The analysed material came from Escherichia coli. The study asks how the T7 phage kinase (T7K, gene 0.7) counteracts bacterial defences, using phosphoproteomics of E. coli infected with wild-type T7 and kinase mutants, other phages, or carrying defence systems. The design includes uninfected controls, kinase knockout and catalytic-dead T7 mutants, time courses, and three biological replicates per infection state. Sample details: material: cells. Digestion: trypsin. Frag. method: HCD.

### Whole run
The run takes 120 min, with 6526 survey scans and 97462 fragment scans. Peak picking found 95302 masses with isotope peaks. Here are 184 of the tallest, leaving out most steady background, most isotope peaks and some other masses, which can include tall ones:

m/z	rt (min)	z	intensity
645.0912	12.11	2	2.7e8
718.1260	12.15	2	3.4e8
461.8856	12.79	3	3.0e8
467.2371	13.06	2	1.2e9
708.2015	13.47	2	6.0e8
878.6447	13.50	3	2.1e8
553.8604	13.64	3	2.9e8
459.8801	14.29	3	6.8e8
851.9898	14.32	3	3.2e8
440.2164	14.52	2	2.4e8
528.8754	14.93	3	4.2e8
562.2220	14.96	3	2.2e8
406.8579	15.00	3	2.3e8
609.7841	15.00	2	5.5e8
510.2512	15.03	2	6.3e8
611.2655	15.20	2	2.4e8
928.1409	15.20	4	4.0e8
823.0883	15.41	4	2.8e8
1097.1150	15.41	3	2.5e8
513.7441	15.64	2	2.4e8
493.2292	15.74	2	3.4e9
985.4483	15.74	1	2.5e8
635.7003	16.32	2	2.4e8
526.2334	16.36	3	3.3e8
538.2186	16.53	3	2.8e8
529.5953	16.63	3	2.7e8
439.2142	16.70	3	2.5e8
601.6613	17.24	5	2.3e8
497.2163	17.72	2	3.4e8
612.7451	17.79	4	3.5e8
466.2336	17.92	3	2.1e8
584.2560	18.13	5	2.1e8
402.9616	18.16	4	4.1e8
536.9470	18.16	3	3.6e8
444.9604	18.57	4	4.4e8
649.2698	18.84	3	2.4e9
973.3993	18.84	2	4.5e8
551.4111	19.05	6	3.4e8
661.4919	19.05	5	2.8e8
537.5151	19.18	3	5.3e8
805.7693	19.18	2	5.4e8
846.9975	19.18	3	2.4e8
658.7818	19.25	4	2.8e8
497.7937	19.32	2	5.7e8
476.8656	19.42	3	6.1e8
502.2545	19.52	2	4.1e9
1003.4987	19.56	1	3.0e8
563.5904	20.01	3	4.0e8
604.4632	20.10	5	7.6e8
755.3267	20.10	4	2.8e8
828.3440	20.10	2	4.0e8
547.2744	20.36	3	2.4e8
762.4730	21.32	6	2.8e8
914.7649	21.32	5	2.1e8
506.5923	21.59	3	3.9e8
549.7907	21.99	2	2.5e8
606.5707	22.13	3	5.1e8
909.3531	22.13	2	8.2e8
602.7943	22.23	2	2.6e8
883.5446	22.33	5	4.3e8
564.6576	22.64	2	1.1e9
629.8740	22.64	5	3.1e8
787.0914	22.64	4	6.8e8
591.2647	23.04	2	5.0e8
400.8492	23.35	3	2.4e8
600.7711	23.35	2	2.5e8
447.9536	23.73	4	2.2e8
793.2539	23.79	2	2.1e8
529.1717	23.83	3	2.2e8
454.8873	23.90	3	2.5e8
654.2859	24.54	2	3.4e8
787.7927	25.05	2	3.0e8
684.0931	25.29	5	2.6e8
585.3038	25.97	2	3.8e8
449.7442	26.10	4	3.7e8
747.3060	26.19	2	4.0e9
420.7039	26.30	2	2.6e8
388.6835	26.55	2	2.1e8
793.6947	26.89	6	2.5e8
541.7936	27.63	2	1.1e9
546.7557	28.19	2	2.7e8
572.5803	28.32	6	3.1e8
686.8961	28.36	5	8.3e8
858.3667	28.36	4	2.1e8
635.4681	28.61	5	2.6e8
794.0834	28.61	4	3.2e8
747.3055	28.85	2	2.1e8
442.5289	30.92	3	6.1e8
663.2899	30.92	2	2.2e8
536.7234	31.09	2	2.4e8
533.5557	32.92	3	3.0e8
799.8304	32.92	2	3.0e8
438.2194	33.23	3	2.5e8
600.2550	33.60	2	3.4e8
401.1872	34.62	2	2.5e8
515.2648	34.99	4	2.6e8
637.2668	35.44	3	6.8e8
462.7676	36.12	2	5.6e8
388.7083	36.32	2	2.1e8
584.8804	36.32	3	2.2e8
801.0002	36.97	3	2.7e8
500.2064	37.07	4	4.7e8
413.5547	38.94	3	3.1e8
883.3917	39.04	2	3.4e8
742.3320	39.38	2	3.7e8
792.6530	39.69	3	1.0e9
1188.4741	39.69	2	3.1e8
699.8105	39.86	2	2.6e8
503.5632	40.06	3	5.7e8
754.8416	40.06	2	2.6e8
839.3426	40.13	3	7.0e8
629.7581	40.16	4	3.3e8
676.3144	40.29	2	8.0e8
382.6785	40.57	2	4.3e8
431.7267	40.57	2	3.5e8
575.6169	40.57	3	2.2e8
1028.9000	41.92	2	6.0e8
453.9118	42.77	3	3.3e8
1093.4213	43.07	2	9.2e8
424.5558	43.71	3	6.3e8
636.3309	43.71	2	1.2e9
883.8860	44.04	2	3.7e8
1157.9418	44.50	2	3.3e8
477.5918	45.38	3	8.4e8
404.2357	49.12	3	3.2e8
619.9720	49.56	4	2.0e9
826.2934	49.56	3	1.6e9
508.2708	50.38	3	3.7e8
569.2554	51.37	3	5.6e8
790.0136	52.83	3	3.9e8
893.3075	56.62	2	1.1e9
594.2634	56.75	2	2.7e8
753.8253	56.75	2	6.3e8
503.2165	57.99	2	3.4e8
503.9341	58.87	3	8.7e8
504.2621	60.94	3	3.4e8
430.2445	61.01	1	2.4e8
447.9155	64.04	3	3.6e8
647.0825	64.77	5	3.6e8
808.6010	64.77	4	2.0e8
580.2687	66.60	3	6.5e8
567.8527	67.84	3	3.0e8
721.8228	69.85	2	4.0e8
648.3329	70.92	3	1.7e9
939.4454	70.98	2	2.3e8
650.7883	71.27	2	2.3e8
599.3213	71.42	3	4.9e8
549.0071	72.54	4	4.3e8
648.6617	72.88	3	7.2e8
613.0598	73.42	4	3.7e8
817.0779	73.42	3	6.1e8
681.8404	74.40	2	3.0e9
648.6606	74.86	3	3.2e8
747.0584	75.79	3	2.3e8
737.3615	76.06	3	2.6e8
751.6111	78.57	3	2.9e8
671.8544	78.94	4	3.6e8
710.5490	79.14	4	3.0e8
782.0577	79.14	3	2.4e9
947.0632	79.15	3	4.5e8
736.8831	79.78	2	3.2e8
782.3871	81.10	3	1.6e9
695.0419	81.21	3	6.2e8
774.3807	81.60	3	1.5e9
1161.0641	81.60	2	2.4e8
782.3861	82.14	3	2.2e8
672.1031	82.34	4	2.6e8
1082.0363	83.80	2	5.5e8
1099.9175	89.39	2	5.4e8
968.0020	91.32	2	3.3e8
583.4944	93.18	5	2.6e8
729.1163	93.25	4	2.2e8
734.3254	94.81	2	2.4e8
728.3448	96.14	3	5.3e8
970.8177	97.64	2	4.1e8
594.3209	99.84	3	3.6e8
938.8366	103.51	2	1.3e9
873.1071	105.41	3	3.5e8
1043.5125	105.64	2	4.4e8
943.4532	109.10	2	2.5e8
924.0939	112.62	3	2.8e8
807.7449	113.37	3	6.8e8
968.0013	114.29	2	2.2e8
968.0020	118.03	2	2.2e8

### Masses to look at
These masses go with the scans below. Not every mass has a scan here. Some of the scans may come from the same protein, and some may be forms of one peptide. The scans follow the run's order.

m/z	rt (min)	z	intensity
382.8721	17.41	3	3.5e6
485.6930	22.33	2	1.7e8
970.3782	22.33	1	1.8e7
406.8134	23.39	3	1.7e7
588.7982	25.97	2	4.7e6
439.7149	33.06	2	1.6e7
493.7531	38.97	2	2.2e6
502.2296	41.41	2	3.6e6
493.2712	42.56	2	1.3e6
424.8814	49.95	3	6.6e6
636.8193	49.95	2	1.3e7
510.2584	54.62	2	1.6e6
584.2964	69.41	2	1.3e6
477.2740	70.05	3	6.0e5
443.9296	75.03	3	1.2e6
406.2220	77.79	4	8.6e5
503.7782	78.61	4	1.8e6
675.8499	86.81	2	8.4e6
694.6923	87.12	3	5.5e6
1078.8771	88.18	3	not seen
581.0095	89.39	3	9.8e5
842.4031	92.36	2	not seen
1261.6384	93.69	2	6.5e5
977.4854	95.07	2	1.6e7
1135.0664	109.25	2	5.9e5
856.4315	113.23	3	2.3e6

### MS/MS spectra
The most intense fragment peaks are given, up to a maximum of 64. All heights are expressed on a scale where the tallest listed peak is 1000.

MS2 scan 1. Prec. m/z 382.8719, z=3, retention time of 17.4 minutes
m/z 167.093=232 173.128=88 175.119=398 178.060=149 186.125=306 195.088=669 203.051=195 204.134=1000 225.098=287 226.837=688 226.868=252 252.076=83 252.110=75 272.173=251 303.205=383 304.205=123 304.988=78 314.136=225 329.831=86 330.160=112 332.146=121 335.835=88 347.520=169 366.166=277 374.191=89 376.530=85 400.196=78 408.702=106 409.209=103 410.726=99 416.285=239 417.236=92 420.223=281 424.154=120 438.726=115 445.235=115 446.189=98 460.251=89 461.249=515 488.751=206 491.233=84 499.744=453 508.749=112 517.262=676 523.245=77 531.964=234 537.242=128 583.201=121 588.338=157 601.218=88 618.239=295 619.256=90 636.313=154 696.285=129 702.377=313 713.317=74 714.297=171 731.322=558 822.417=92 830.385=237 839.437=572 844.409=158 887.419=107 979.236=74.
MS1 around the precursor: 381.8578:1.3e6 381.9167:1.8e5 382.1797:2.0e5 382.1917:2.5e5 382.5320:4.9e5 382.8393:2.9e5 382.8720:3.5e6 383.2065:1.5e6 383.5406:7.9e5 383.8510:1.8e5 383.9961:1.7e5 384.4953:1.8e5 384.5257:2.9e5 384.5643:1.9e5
Peak identities:
y2 +GK	204.13
y3 +V	303.21
y4 +I	416.29
y6 +GD	588.34
y7 +N	702.38
y8 +H	839.44
y8^2+	420.22
y9^2+ +H	488.75
y10^2+ +G	517.26
b4	445.24
b7 +NGD	731.32
b7^2+	366.17
b8 +I	844.41
y2-18	186.13
y8-17	822.42
y10-17^2+	508.75
b7-18	713.32
b7-17	714.30
a4	417.24
internal-GHH	332.15
internal-HNGD	424.15
internal-GHHN	446.19
Peptide: IGHHNGDIVGK (99%)
Protein: Aspartate ammonia-lyase (aspA, Q8XDS0)

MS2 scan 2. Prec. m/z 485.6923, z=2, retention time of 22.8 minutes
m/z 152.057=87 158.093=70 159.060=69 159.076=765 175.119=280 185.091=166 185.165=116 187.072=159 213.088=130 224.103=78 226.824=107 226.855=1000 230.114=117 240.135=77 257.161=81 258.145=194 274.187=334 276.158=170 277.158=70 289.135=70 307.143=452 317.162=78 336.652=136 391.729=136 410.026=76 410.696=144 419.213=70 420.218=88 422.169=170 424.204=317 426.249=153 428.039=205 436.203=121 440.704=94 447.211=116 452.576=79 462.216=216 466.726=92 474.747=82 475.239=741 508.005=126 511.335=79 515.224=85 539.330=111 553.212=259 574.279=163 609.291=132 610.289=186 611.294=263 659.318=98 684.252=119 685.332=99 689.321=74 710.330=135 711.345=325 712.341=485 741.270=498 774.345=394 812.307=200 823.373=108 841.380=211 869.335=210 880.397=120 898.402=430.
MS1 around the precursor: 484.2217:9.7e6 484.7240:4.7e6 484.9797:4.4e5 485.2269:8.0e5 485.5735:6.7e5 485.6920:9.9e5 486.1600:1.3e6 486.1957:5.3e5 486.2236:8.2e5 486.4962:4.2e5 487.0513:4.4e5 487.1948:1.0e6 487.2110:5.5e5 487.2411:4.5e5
Peak identities:
y2 +C(cam)K	307.14
y3 +D	422.17
y4 +M	553.21
y5 +M	684.25
y6 +G	741.27
y7 +A	812.31
y8 +G	869.34
b2 +TG	159.08
b3 +A	230.11
y2-18	289.14
Peptide: TGAGMMDC(cam)K (99%)
Protein: Elongation factor Ts (tsf, P0A6P3)

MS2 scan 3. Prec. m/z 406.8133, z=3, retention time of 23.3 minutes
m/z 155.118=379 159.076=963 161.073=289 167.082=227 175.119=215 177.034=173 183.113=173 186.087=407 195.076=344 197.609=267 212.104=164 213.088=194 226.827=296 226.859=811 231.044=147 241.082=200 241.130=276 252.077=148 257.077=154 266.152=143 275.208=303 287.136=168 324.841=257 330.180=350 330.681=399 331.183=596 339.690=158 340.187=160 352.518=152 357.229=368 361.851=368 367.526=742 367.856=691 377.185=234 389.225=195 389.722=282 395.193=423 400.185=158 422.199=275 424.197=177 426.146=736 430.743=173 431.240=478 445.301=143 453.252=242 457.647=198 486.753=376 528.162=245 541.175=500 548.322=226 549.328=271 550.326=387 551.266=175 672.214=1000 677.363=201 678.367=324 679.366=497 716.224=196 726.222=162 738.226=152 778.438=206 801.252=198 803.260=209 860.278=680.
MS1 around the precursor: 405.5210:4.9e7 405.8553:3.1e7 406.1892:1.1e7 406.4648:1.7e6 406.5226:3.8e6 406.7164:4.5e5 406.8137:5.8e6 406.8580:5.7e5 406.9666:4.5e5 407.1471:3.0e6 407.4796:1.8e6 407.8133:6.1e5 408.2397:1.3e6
Peak identities:
y4	801.25
b2 +TG	159.08
b4 +AG	287.14
y5-18^2+	457.65
b3-18	212.10
Peptide: TGAGMMDC(gsh)K (25%)
Protein: Elongation factor Ts (tsf, P0A6P3), if the peptide is right

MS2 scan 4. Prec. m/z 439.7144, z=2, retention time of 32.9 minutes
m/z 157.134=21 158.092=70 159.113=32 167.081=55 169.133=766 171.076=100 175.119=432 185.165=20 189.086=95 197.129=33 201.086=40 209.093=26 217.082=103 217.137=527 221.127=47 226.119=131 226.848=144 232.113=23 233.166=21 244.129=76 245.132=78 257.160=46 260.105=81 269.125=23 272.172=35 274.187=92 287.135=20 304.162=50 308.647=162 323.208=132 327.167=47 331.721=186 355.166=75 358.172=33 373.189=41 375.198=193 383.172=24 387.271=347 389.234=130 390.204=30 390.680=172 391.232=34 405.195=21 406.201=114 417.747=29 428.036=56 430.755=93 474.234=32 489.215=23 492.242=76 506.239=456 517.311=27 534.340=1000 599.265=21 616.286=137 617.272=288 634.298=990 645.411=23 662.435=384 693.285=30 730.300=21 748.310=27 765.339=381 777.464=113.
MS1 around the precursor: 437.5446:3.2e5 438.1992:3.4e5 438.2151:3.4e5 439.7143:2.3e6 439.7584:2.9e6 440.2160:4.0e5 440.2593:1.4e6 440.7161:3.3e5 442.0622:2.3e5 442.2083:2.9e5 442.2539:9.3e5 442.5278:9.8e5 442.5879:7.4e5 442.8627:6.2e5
Peak identities:
y1 +R	175.12
y2 +E	304.16
y3 +A	375.20
y4 +M	506.24
y5 +Q	634.30
y6 +M	765.34
y6^2+	383.17
b2 +LM	245.13
b3 +Q	373.19
y1-17	158.09
y2-17	287.14
y3-17	358.17
y4-17	489.22
y5-18	616.29
y5-17	617.27
y5-18^2+	308.65
y6-17	748.31
a2	217.14
internal-AE	201.09
internal-MQ-28	232.11
internal-MQ	260.11
Peptide: LMQMAER (99%)
Protein: Acetyl-coenzyme A carboxylase carboxyl transferase subunit alpha (accA, P0ABD6)
Probable co-eluting peptide: TDKFIVR (2+), giving b2 217.08, y2 274.19, y3 387.27, b4 492.24, y4 534.34, y5 662.44, y6 777.46

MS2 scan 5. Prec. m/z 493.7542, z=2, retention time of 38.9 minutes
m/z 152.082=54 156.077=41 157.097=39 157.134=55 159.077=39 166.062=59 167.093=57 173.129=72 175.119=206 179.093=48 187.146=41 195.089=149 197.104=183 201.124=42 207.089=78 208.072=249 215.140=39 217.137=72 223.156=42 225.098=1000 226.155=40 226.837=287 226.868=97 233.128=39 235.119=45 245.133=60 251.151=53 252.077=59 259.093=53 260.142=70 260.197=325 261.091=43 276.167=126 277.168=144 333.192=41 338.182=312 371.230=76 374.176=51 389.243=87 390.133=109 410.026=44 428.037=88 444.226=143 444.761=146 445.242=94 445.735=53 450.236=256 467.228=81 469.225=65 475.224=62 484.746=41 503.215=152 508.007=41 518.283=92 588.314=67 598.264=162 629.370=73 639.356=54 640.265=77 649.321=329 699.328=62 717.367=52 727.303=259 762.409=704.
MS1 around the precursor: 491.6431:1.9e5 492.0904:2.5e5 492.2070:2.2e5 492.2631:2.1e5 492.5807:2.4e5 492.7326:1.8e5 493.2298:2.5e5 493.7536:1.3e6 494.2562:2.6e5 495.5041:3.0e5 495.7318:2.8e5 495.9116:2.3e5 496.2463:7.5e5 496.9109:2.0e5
Peak identities:
y2 +LK	260.20
y3 +E	389.24
y4 +E	518.28
y5 +M	649.32
y6 +L	762.41
y7^2+ +H	450.24
b2 +SH	225.10
b3 +L	338.18
b4 +M	469.23
b4^2+	235.12
b5 +E	598.26
b6 +E	727.30
y3-18	371.23
b2-18	207.09
a2	197.10
p-18^2+	484.75
internal-LM-28	217.14
internal-HL-28	223.16
internal-LM	245.13
internal-HL	251.15
internal-EE	259.09
internal-ME	261.09
internal-LME	374.18
internal-MEE	390.13
internal-LMEE	503.22
Peptide: SHLMEELK (99%)
Protein: Signal recognition particle receptor FtsY (ftsY, P10121)

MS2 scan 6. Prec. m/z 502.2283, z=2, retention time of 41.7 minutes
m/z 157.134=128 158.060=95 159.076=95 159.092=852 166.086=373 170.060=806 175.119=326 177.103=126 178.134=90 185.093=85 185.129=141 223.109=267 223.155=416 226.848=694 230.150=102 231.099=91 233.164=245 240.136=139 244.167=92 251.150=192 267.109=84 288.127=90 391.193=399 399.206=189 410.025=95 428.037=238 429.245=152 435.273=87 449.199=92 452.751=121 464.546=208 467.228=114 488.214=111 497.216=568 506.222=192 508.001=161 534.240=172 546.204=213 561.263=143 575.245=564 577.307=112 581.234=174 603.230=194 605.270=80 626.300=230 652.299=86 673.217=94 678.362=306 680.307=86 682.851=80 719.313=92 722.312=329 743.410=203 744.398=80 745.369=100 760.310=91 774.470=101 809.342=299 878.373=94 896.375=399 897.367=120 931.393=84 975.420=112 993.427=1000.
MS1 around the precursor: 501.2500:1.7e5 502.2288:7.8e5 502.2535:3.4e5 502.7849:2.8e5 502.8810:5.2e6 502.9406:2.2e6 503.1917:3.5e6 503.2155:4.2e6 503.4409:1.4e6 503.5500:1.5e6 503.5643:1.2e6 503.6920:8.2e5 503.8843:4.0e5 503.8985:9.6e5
Peak identities:
y1 +F	166.09
y2 +G	223.11
b2 +EH	267.11
b5 +NAE	581.23
b6 +V	680.31
Peptide: EHNAEVTGF (65%)
Protein: Elongation factor Ts (tsf, P0A6P3), if the peptide is right

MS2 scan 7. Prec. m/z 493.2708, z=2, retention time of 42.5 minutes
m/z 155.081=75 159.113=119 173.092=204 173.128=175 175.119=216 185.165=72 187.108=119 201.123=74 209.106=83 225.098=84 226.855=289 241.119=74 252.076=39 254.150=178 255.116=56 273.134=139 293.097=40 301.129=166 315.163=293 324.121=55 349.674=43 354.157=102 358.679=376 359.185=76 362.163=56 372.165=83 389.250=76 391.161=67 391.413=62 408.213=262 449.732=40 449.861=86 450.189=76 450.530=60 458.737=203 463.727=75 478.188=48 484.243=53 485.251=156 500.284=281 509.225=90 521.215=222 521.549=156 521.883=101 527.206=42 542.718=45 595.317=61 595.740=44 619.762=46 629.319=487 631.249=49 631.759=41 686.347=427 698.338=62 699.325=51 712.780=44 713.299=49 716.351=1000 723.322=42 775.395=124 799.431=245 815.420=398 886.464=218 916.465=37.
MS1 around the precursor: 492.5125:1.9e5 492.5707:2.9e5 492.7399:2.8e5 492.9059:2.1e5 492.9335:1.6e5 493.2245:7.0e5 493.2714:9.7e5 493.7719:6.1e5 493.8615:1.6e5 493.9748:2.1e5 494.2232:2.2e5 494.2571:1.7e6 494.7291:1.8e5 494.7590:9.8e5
Peak identities:
y1 +R	175.12
b2 +GP	155.08
b5 +ESL	484.24
b7 +DV	698.34
Peptide: GPESLDVLR (35%)
Protein: Serine/threonine-protein phosphatase 2 (pphB, P55799), if the peptide is right

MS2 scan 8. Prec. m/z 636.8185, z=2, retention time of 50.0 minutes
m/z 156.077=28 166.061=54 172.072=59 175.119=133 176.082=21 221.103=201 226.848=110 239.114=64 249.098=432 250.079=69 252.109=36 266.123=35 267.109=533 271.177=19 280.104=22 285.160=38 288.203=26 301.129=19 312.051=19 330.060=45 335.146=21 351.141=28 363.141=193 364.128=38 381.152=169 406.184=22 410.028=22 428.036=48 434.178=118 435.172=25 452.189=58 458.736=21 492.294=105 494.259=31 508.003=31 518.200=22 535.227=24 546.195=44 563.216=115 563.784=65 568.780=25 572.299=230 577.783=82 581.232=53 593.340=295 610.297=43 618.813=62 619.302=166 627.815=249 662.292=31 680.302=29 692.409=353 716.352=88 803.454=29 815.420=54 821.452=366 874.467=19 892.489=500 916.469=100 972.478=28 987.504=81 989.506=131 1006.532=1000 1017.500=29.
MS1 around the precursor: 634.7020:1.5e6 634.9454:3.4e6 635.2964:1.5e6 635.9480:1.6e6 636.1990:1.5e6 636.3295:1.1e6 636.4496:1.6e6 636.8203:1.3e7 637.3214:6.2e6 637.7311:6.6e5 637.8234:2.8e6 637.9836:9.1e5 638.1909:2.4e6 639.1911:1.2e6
Peak identities:
y1 +R	175.12
y2 +I	288.20
y4 +GF	492.29
y5 +T	593.34
y6 +V	692.41
y7 +E	821.45
y8 +A	892.49
y9 +N	1006.53
y10^2+ +H	572.30
b2 +EH	267.11
b3 +N	381.15
b4 +A	452.19
b5 +E	581.23
b6 +V	680.30
y2-17	271.18
y9-17	989.51
y10-17^2+	563.78
b2-18	249.10
b3-18	363.14
b3-17	364.13
b4-18	434.18
b5-18	563.22
b6-18	662.29
a2	239.11
p-18^2+	627.82
internal-HN	252.11
Peptide: EHNAEVTGFIR (99%)
Protein: Elongation factor Ts (tsf, P0A6P3)

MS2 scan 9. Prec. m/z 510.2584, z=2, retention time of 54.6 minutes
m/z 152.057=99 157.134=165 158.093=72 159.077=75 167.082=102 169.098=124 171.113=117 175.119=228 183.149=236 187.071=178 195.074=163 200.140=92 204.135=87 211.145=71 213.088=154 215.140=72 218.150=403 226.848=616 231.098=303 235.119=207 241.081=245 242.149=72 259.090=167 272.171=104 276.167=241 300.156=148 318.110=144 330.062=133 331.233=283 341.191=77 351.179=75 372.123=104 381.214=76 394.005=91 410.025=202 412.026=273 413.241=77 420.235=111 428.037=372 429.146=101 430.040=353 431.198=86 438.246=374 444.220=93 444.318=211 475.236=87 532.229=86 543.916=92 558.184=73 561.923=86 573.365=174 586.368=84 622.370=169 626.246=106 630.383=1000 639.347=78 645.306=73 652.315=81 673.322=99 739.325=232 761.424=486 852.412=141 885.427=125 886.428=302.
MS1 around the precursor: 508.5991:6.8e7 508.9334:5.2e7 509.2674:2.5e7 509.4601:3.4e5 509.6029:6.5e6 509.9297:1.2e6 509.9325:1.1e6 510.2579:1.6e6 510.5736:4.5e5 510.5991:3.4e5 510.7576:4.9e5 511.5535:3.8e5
Peak identities:
y2 +AK	218.15
y3 +L	331.23
y4 +I	444.32
y5 +E	573.37
y6 +G	630.38
y7 +M	761.42
y7^2+	381.21
b2 +EE	259.09
y2-18	200.14
b2-18	241.08
b3-18	372.12
b4-18	429.15
b5-18	558.18
a2	231.10
internal-GEI	300.16
internal-EMG	318.11
internal-GEIL	413.24
internal-MGEI	431.20
Peptide: EEMGEILAK (99%)
Protein: Signal recognition particle receptor FtsY (ftsY, P10121)

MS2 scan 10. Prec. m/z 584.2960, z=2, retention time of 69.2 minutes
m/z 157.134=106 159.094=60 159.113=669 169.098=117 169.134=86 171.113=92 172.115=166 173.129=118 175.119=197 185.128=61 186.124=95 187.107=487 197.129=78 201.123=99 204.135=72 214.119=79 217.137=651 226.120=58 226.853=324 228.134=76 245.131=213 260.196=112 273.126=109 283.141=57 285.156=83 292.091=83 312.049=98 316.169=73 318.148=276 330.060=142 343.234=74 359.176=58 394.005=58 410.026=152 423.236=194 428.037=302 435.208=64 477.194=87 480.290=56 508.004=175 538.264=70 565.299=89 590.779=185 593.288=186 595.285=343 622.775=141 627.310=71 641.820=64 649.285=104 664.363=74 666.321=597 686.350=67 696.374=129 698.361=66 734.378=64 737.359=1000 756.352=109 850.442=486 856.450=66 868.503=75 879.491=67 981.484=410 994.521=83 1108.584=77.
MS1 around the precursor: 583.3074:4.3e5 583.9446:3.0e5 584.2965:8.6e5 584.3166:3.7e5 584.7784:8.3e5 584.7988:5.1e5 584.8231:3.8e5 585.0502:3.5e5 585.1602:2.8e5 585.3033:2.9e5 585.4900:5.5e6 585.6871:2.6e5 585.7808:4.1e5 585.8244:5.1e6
Peak identities:
y1 +R	175.12
y3 +TF	423.24
y4 +D	538.26
y5 +G	595.29
y6 +A	666.32
y7 +A	737.36
y8 +L	850.44
y9 +M	981.48
b2 +SV	187.11
b3 +M	318.15
b2-18	169.10
a2	159.11
internal-LA-28	157.13
internal-LA	185.13
internal-ML-28	217.14
internal-ML	245.13
internal-MLA	316.17
Peptide: SVMLAAGDTFR (99%)
Protein: Signal recognition particle receptor FtsY (ftsY, P10121)

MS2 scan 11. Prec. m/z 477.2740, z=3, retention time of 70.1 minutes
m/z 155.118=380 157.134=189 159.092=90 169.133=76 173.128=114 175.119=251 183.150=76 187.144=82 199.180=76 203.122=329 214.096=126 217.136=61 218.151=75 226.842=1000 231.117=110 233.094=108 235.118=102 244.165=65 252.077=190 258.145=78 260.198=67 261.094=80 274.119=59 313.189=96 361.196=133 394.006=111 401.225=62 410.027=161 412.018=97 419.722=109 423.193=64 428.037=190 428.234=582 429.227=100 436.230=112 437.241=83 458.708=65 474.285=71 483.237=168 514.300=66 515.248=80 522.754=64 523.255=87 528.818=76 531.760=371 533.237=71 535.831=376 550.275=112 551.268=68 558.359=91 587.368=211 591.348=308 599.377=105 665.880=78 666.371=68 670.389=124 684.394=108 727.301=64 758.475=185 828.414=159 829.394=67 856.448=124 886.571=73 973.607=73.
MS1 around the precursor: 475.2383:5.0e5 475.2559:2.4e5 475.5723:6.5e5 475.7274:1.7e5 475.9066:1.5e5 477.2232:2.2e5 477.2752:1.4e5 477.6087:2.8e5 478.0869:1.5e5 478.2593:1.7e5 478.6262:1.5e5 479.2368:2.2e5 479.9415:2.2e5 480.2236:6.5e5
Peak identities:
y2 +LK	260.20
y3^2+ +L	187.14
y5 +GQ	558.36
y7 +TV	758.48
y8 +K	886.57
y9 +S	973.61
y10^2+ +P	535.83
y12^2+ +ME	665.88
b2 +VM	231.12
y11-18^2+	591.35
a2	203.12
Peptide: VMEPSKTVGQLLK (99%)
Protein: Elongation factor Ts (tsf, P0A6P3)

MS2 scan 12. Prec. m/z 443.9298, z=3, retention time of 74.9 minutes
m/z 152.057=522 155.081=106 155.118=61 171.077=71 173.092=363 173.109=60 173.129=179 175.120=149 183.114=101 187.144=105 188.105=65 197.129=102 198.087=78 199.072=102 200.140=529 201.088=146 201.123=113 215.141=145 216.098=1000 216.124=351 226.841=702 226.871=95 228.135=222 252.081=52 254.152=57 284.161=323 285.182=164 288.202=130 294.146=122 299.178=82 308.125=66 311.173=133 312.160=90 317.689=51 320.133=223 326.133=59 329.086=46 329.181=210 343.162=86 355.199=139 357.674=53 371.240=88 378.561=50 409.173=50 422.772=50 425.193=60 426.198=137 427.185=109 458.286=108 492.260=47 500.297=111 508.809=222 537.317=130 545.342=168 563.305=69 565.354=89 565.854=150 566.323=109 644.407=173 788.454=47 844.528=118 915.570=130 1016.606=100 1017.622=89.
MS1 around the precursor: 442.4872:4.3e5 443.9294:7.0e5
Peak identities:
y1 +R	175.12
y2 +L	288.20
y4 +KE	545.34
y5 +V	644.41
y7 +SL	844.53
y7^2+	422.77
y8 +A	915.57
y8^2+	458.29
y9 +T	1016.61
y9^2+	508.81
y10^2+ +I	565.35
b2 +AE	201.09
y9-17^2+	500.30
a2	173.09
Peptide: AEITASLVKELR (99%)
Protein: Elongation factor Ts (tsf, P0A6P3)

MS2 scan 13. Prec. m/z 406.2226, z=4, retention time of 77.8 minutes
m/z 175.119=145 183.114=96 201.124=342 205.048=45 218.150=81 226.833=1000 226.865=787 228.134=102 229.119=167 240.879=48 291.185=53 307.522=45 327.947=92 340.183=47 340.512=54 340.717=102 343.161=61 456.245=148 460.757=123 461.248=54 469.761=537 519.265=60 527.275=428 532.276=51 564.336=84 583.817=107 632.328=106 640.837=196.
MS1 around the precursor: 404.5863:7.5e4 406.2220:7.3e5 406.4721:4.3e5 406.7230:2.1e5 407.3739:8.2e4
Peak identities:
y1 +R	175.12
y4^2+ +HRL	291.19
y5^2+ +V	340.72
y7^2+ +EE	469.76
y8^2+ +D	527.28
y9^2+ +I	583.82
y10^2+ +N	640.84
b2 +LD	229.12
b4 +IN	456.25
y4-17	564.34
y7-18^2+	460.76
y7-17^2+	461.25
y10-17^2+	632.33
a2	201.12
internal-IN	228.13
internal-DIN	343.16
Peptide: LDINIDEEVHRLR (99%)
Protein: Acetyl-coenzyme A carboxylase carboxyl transferase subunit alpha (accA, P0ABD6)

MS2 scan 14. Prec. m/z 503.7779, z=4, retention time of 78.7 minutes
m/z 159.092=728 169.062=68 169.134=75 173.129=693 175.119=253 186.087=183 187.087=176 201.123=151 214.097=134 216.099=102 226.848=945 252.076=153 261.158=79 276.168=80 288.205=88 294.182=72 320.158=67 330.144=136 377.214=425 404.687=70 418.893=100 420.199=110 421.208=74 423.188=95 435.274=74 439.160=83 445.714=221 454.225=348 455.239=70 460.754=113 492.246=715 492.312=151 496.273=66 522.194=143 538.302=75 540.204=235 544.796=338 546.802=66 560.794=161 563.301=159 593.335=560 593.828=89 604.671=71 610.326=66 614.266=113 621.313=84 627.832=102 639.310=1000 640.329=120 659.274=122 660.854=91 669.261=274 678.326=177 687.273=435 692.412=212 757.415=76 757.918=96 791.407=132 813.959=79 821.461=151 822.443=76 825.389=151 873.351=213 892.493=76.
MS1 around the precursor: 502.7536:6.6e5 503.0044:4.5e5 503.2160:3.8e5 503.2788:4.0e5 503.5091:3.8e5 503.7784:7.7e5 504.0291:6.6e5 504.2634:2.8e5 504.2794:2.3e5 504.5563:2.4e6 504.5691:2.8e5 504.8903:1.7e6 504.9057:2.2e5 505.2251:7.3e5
Against scan 8, the neutral mass is about 739.46 Da heavier. Recurring here: scan 8's y1, y2, y5, y6, y7 and y8.
Peak identities:
y1 +R	175.12
y2 +I	288.21
y3 +F	435.27
y5 +TG	593.34
y6 +V	692.41
y7 +E	821.46
y8 +A	892.49
y13^2+	757.42
y14^2+ +L	813.96
y16^3+ +GQ	604.67
b2 +TV	201.12
b12^2+	660.85
y10-18^2+	563.30
a2	173.13
y13^2+ isotope	757.92
Peptide: TVGQLLKEHNAEVTGFIR (99%)
Protein: Elongation factor Ts (tsf, P0A6P3)
Probable co-eluting peptide: ADHDTFWFDTTR (3+), giving y2 276.17, y3 377.21, b4 439.16, y4 492.25, y5 639.31, b6 687.27, y6 825.39

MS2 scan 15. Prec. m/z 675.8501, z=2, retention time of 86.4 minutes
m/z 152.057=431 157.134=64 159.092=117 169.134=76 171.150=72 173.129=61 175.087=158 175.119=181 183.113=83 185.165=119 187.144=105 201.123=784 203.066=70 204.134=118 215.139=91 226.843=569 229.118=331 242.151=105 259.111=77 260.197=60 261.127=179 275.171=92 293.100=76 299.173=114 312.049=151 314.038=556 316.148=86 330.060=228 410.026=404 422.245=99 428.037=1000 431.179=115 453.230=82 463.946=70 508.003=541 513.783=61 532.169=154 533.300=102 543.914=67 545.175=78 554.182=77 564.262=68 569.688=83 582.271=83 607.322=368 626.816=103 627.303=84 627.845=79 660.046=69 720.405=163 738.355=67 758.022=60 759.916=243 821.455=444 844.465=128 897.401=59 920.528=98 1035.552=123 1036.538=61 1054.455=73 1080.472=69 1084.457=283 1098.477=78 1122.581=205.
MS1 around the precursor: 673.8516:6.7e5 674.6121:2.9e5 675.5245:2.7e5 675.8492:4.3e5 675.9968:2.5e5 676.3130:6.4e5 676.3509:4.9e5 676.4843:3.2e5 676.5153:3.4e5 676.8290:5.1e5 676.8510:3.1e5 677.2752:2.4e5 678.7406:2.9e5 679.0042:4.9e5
Peak identities:
y2 +GK	204.13
y3 +A	275.17
y4 +F	422.25
y6 +GQ	607.32
y7 +L	720.41
y8 +T	821.46
y9 +V	920.53
y10 +D	1035.55
y11 +S	1122.58
b2 +DL	229.12
b3 +S	316.15
b4 +D	431.18
a2	201.12
internal-LGQ	299.17
Peptide: DLSDVTLGQFAGK (99%)
Protein: Thiol peroxidase (tpx, P0A864)

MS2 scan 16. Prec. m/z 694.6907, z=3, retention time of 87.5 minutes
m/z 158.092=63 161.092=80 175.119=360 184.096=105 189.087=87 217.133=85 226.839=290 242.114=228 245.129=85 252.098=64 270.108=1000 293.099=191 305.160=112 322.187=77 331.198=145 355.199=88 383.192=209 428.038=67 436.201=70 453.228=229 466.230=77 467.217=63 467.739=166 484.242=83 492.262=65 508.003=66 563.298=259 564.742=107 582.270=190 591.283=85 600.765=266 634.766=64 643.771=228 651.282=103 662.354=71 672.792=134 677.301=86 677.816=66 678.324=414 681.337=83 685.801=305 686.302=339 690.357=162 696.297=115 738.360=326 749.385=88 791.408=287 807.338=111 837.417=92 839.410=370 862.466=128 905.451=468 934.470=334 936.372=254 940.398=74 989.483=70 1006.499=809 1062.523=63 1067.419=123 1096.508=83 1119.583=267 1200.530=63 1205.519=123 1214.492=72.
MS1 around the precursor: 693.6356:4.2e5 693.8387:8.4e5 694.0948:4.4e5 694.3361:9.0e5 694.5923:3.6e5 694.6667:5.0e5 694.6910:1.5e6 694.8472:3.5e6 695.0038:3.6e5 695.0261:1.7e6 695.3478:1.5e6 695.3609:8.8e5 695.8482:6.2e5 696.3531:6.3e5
Peak identities:
y3 +PSK	331.20
y5 +ME	591.28
y6 +V	690.36
y7 +F	837.42
y8 +P	934.47
y8^2+	467.74
y9 +Q	1062.52
b6	662.35
b7 +S	749.39
b8 +L	862.47
Peptide: KFTGEVSLTGQPFVMEPSK (90%)
Protein: Elongation factor Ts (tsf, P0A6P3)

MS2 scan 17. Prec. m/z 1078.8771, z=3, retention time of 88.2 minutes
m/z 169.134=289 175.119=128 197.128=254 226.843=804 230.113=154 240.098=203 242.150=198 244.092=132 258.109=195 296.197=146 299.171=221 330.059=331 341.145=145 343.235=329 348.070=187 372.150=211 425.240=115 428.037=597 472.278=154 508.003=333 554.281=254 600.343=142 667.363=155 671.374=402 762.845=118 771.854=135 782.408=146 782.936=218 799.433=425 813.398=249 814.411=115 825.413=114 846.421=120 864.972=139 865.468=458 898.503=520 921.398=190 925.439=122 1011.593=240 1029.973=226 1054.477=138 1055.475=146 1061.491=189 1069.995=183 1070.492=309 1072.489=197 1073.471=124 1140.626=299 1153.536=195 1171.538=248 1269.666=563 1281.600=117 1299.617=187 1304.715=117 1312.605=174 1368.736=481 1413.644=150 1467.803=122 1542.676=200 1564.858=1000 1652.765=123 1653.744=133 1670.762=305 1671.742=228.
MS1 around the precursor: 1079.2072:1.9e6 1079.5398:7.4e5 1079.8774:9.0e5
Peak identities:
y3 +PVK	343.24
y4 +E	472.28
y5 +Q	600.34
y6 +A	671.37
y7 +Q	799.43
y8 +V	898.50
y9 +I	1011.59
y10 +E	1140.63
y11 +E	1269.67
y12 +V	1368.74
y13 +V	1467.80
y14 +P	1564.86
y14^2+	782.94
b2 +EQ	258.11
b9	1072.49
b10 +V	1171.54
b11 +Q	1299.62
b12 +N	1413.64
b13 +E	1542.68
b13^2+	771.85
b14 +Q	1670.76
y7-17	782.41
b2-18	240.10
b3-18	341.15
b8-18	925.44
b9-18	1054.48
b10-18	1153.54
b11-18	1281.60
b13-18^2+	762.85
b14-18	1652.77
b14-17	1653.74
a2	230.11
internal-PV-28	169.13
internal-PV	197.13
internal-NE	244.09
internal-PVV	296.20
internal-VQA	299.17
internal-QNE	372.15
internal-PVVE	425.24
internal-PVVEE	554.28
internal-PVVEEI	667.36
b9-18 isotope	1055.48
Peptide: EQTPEKETEVQNEQPVVEEIVQAQEPVK (99%)
Protein: Signal recognition particle receptor FtsY (ftsY, P10121)

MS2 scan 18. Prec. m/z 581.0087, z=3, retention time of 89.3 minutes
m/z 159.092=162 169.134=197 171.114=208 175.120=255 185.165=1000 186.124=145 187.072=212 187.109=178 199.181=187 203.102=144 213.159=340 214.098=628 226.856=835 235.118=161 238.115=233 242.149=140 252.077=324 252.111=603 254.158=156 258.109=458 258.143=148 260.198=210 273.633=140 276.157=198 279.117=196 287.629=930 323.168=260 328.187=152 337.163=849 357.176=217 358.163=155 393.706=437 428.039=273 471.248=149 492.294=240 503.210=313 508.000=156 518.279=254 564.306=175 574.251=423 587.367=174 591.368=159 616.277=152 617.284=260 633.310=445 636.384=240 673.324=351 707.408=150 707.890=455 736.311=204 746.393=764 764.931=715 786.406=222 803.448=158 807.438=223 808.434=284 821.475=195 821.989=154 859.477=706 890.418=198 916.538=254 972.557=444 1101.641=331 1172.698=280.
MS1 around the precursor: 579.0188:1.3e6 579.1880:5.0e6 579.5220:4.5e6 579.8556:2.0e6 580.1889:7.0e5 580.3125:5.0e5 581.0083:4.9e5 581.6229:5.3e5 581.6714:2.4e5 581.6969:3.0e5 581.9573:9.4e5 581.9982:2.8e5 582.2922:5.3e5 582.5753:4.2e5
Peak identities:
y2 +LK	260.20
y5 +VEV	587.37
y7 +TD	803.45
y8 +I	916.54
y10 +GK	1101.64
y11 +A	1172.70
y12^2+ +V	636.38
y14^2+ +AA	707.41
y15^2+ +D	764.93
y16^2+ +L	821.48
b2 +VL	213.16
b3 +D	328.19
a2	185.17
internal-AAV	242.15
internal-DAA	258.11
internal-DAAV	357.18
Peptide: VLDAAVAGKITDVEVLK (99%)
Protein: Elongation factor Ts (tsf, P0A6P3)

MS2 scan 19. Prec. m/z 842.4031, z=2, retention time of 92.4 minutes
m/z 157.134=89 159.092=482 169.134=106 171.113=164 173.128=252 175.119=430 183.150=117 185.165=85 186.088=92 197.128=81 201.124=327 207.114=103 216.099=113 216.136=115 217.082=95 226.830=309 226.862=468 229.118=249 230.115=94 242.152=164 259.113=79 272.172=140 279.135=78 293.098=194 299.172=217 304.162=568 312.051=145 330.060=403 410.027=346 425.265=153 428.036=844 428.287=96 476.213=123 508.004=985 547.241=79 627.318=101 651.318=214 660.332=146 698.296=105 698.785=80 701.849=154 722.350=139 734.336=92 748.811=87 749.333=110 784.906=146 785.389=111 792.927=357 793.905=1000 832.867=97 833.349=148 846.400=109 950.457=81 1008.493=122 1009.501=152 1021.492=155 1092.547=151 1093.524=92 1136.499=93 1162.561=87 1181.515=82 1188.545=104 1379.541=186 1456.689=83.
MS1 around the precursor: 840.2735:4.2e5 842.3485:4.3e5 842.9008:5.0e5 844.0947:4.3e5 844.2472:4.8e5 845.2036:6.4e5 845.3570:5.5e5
Peak identities:
y6	651.32
y7 +A	722.35
y9 +EV	950.46
y10 +A	1021.49
y11 +A	1092.55
b2 +VE	229.12
b7	734.34
y2-18	216.10
y2-17	217.08
a2	201.12
Peptide: VETDFAAEVAAMSKQS (90%)
Protein: Elongation factor Ts (tsf, P0A6P3)

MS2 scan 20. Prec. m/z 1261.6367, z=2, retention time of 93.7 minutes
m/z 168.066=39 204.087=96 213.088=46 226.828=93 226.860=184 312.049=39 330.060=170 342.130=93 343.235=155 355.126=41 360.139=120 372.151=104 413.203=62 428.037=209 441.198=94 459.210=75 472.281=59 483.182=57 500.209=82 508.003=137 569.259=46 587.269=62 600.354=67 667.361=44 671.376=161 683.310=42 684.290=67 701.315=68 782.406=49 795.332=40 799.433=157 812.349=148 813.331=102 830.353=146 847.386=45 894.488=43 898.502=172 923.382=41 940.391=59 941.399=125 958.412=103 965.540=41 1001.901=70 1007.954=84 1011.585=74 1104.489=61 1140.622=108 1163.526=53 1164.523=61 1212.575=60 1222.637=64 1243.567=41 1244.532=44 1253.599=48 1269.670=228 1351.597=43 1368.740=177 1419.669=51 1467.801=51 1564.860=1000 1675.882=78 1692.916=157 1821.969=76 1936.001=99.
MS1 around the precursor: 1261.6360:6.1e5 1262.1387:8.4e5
Against scan 17, this peptide measures about 712.35 Da lighter. The peaks in common include that scan's y7, y8, y9, y10, y11, y12, y13 and y14. Moved by the same mass: scan 17's b9 to 360.14 (b3 here), b11 to 587.27 (b5 here), b14 to 958.41 (b8 here).
Peak identities:
y3 +PVK	343.24
y4 +E	472.28
y6 +AQ	671.38
y7 +Q	799.43
y8 +V	898.50
y9 +I	1011.59
y10 +E	1140.62
y11 +E	1269.67
y12 +V	1368.74
y13 +V	1467.80
y14 +P	1564.86
y15 +Q	1692.92
y16 +E	1821.97
y17 +N	1936.00
b3 +ETE	360.14
b4 +V	459.21
b5 +Q	587.27
b6 +N	701.32
b7 +E	830.35
b8 +Q	958.41
b11 +PVV	1253.60
y7-17	782.41
y15-17	1675.88
b2-18	213.09
b3-18	342.13
b4-18	441.20
b5-18	569.26
b6-17	684.29
b7-18	812.35
b7-17	813.33
b8-18	940.39
internal-QNE	372.15
internal-QNEQ	500.21
Peptide: ETEVQNEQPVVEEIVQAQEPVK (99%)
Protein: Signal recognition particle receptor FtsY (ftsY, P10121)

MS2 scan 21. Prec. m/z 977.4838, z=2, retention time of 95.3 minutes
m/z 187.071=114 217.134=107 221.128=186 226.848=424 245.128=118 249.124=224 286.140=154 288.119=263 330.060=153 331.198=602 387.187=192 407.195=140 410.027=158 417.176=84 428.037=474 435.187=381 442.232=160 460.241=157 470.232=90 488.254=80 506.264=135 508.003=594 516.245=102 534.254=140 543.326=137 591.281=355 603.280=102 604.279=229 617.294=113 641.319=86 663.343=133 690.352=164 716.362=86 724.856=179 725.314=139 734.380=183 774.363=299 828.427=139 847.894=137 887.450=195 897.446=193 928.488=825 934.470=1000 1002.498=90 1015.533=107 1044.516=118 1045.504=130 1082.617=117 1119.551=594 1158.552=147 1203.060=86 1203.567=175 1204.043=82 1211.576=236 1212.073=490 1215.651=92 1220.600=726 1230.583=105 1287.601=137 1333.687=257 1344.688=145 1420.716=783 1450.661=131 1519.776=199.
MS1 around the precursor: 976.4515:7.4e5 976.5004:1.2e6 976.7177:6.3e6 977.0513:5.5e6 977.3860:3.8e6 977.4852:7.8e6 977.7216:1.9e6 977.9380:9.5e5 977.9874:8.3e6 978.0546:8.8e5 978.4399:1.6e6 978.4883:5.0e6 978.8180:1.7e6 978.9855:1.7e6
Against scan 16, the neutral mass is about 128.10 Da lighter. Recurring here: scan 16's y3, y5, y6 and y8. Moved by the same mass: that scan's b6 to 534.25 (b5 here), b8 to 734.38 (b7 here).
Peak identities:
y3 +PSK	331.20
y4 +E	460.24
y5 +M	591.28
y6 +V	690.35
y8 +PF	934.47
y10 +GQ	1119.55
y11 +T	1220.60
y12 +L	1333.69
y13 +S	1420.72
y14 +V	1519.78
b2 +FT	249.12
b4 +GE	435.19
b5 +V	534.25
b7 +SL	734.38
y4-18	442.23
y9-18	1044.52
y9-17	1045.50
y11-17	1203.57
b4-18	417.18
b5-18	516.25
b6-18	603.28
b7-18	716.36
b10-18	1002.50
a2	221.13
a4	407.20
a5	506.26
internal-GE	187.07
internal-PF-28	217.13
internal-PF	245.13
internal-GEV	286.14
internal-TGE	288.12
internal-TGEV	387.19
internal-PFVME	604.28
Peptide: FTGEVSLTGQPFVMEPSK (99%)
Protein: Elongation factor Ts (tsf, P0A6P3)

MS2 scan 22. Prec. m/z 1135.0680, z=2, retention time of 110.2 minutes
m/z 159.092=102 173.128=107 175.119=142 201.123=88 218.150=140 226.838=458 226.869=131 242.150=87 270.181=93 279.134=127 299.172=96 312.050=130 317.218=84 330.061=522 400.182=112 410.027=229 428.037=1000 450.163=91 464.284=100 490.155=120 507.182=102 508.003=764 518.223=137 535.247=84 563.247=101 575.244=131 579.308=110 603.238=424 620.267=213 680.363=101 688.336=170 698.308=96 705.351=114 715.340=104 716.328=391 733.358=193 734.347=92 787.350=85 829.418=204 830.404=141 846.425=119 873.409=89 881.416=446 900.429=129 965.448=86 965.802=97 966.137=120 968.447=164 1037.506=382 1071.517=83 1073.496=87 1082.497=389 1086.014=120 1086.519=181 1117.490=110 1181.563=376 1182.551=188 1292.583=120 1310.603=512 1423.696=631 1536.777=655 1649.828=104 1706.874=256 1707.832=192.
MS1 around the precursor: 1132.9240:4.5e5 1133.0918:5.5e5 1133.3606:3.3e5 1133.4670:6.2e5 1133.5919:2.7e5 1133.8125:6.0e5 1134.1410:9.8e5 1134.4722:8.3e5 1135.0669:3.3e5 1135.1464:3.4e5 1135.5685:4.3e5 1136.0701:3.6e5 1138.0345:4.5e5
Peak identities:
y2 +AK	218.15
y3 +V	317.22
y4 +F	464.28
y5 +D	579.31
y6 +T	680.36
y8 +C(cam)Q	968.45
y9 +N	1082.50
y10 +V	1181.56
y11 +E	1310.60
y12 +L	1423.70
y13 +I	1536.78
y14 +I	1649.83
y15 +G	1706.87
b4	400.18
b5 +Y	563.25
b6 +G	620.27
b7 +I	733.36
b8 +I	846.43
y11-18	1292.58
b6-17	603.24
b7-18	715.34
b7-17	716.33
b8-17	829.42
b10-17	1071.52
a2	201.12
a5	535.25
internal-DGNY	450.16
Peptide: IDGNYGIILEVNC(cam)QTDFVAK (99%)
Protein: Elongation factor Ts (tsf, P0A6P3)

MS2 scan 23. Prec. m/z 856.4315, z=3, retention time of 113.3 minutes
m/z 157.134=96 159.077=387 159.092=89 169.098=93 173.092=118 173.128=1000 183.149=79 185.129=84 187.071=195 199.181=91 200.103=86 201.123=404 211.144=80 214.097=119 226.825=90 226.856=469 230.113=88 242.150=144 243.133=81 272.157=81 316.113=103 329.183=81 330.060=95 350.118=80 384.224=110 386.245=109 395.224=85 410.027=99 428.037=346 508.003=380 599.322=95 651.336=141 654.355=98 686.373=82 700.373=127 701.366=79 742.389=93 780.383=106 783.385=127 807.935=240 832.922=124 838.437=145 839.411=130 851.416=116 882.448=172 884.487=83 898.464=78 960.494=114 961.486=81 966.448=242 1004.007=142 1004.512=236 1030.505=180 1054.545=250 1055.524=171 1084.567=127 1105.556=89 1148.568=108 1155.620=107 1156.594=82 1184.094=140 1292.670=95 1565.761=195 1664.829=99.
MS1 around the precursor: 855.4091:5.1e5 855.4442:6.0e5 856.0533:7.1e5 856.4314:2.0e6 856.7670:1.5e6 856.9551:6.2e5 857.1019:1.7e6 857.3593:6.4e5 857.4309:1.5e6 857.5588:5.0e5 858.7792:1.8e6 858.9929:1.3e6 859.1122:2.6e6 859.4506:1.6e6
Peak identities:
y3 +FTK	395.22
y5 +GF	599.32
y6 +T	700.37
y8 +AI	884.49
y10 +AE	1084.57
y11 +A	1155.62
y12 +H	1292.67
y15 +GTD	1565.76
y15^2+	783.39
y16 +V	1664.83
y16^2+	832.92
y17^2+ +V	882.45
y19^2+ +GV	960.49
y20^2+ +S	1004.01
y21^2+ +T	1054.55
y23^2+ +GM	1148.57
y24^2+ +A	1184.09
b2 +SI	201.12
b3 +A	272.16
b4 +G	329.18
b22-18^2+	1004.51
a2	173.13
internal-IA-28	157.13
internal-GT	159.08
internal-IA	185.13
internal-IAG	242.15
Peptide: SIAGMTSGVVVGTDHAAEAITGFFTK (99%)
Protein: NH(3)-dependent NAD(+) synthetase (nadE, Q8XDZ9)

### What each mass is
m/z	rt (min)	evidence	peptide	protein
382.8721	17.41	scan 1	IGHHNGDIVGK	aspA
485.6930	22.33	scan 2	TGAGMMDC(cam)K	tsf
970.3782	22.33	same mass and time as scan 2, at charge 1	TGAGMMDC(cam)K	tsf
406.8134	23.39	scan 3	TGAGMMDC(gsh)K (only a guess)	tsf, if the peptide is right
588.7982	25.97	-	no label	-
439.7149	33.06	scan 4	LMQMAER	accA
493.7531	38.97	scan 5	SHLMEELK	ftsY
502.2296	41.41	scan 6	EHNAEVTGF (uncertain)	tsf, if the peptide is right
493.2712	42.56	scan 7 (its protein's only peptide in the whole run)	GPESLDVLR (only a guess)	pphB, if the peptide is right (rests on one peptide)
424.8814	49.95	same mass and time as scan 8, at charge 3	EHNAEVTGFIR	tsf
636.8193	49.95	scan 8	EHNAEVTGFIR	tsf
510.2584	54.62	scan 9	EEMGEILAK	ftsY
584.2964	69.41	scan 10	SVMLAAGDTFR	ftsY
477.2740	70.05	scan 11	VMEPSKTVGQLLK	tsf
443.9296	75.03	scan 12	AEITASLVKELR	tsf
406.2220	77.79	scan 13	LDINIDEEVHRLR	accA
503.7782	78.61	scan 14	TVGQLLKEHNAEVTGFIR	tsf
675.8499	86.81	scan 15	DLSDVTLGQFAGK	tpx
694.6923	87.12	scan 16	KFTGEVSLTGQPFVMEPSK	tsf
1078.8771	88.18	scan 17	EQTPEKETEVQNEQPVVEEIVQAQEPVK	ftsY
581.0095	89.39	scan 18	VLDAAVAGKITDVEVLK	tsf
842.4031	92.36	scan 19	VETDFAAEVAAMSKQS	tsf
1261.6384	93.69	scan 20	ETEVQNEQPVVEEIVQAQEPVK	ftsY
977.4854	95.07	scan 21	FTGEVSLTGQPFVMEPSK	tsf
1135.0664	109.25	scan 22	IDGNYGIILEVNC(cam)QTDFVAK	tsf
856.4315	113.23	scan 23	SIAGMTSGVVVGTDHAAEAITGFFTK	nadE

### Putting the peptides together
- Scans 2, 8, 11, 12, 14, 16, 18, 19, 21 and 22: 10 peptides of Elongation factor Ts (tsf, P0A6P3). These scans cover residues 2-13, 16-24, 66-85, 96-112, 222-258 and 268-283 of its 283 residues. Scans 3 and 6 may belong here too.
- Scans 4 and 13: 2 peptides of Acetyl-coenzyme A carboxylase carboxyl transferase subunit alpha (accA, P0ABD6). These scans cover residues 32-44 and 146-152 of its 319 residues.
- Scans 5, 9, 10, 17 and 20: 5 peptides of Signal recognition particle receptor FtsY (ftsY, P10121). These scans cover residues 19-46, 273-281, 323-333 and 391-398 of its 497 residues.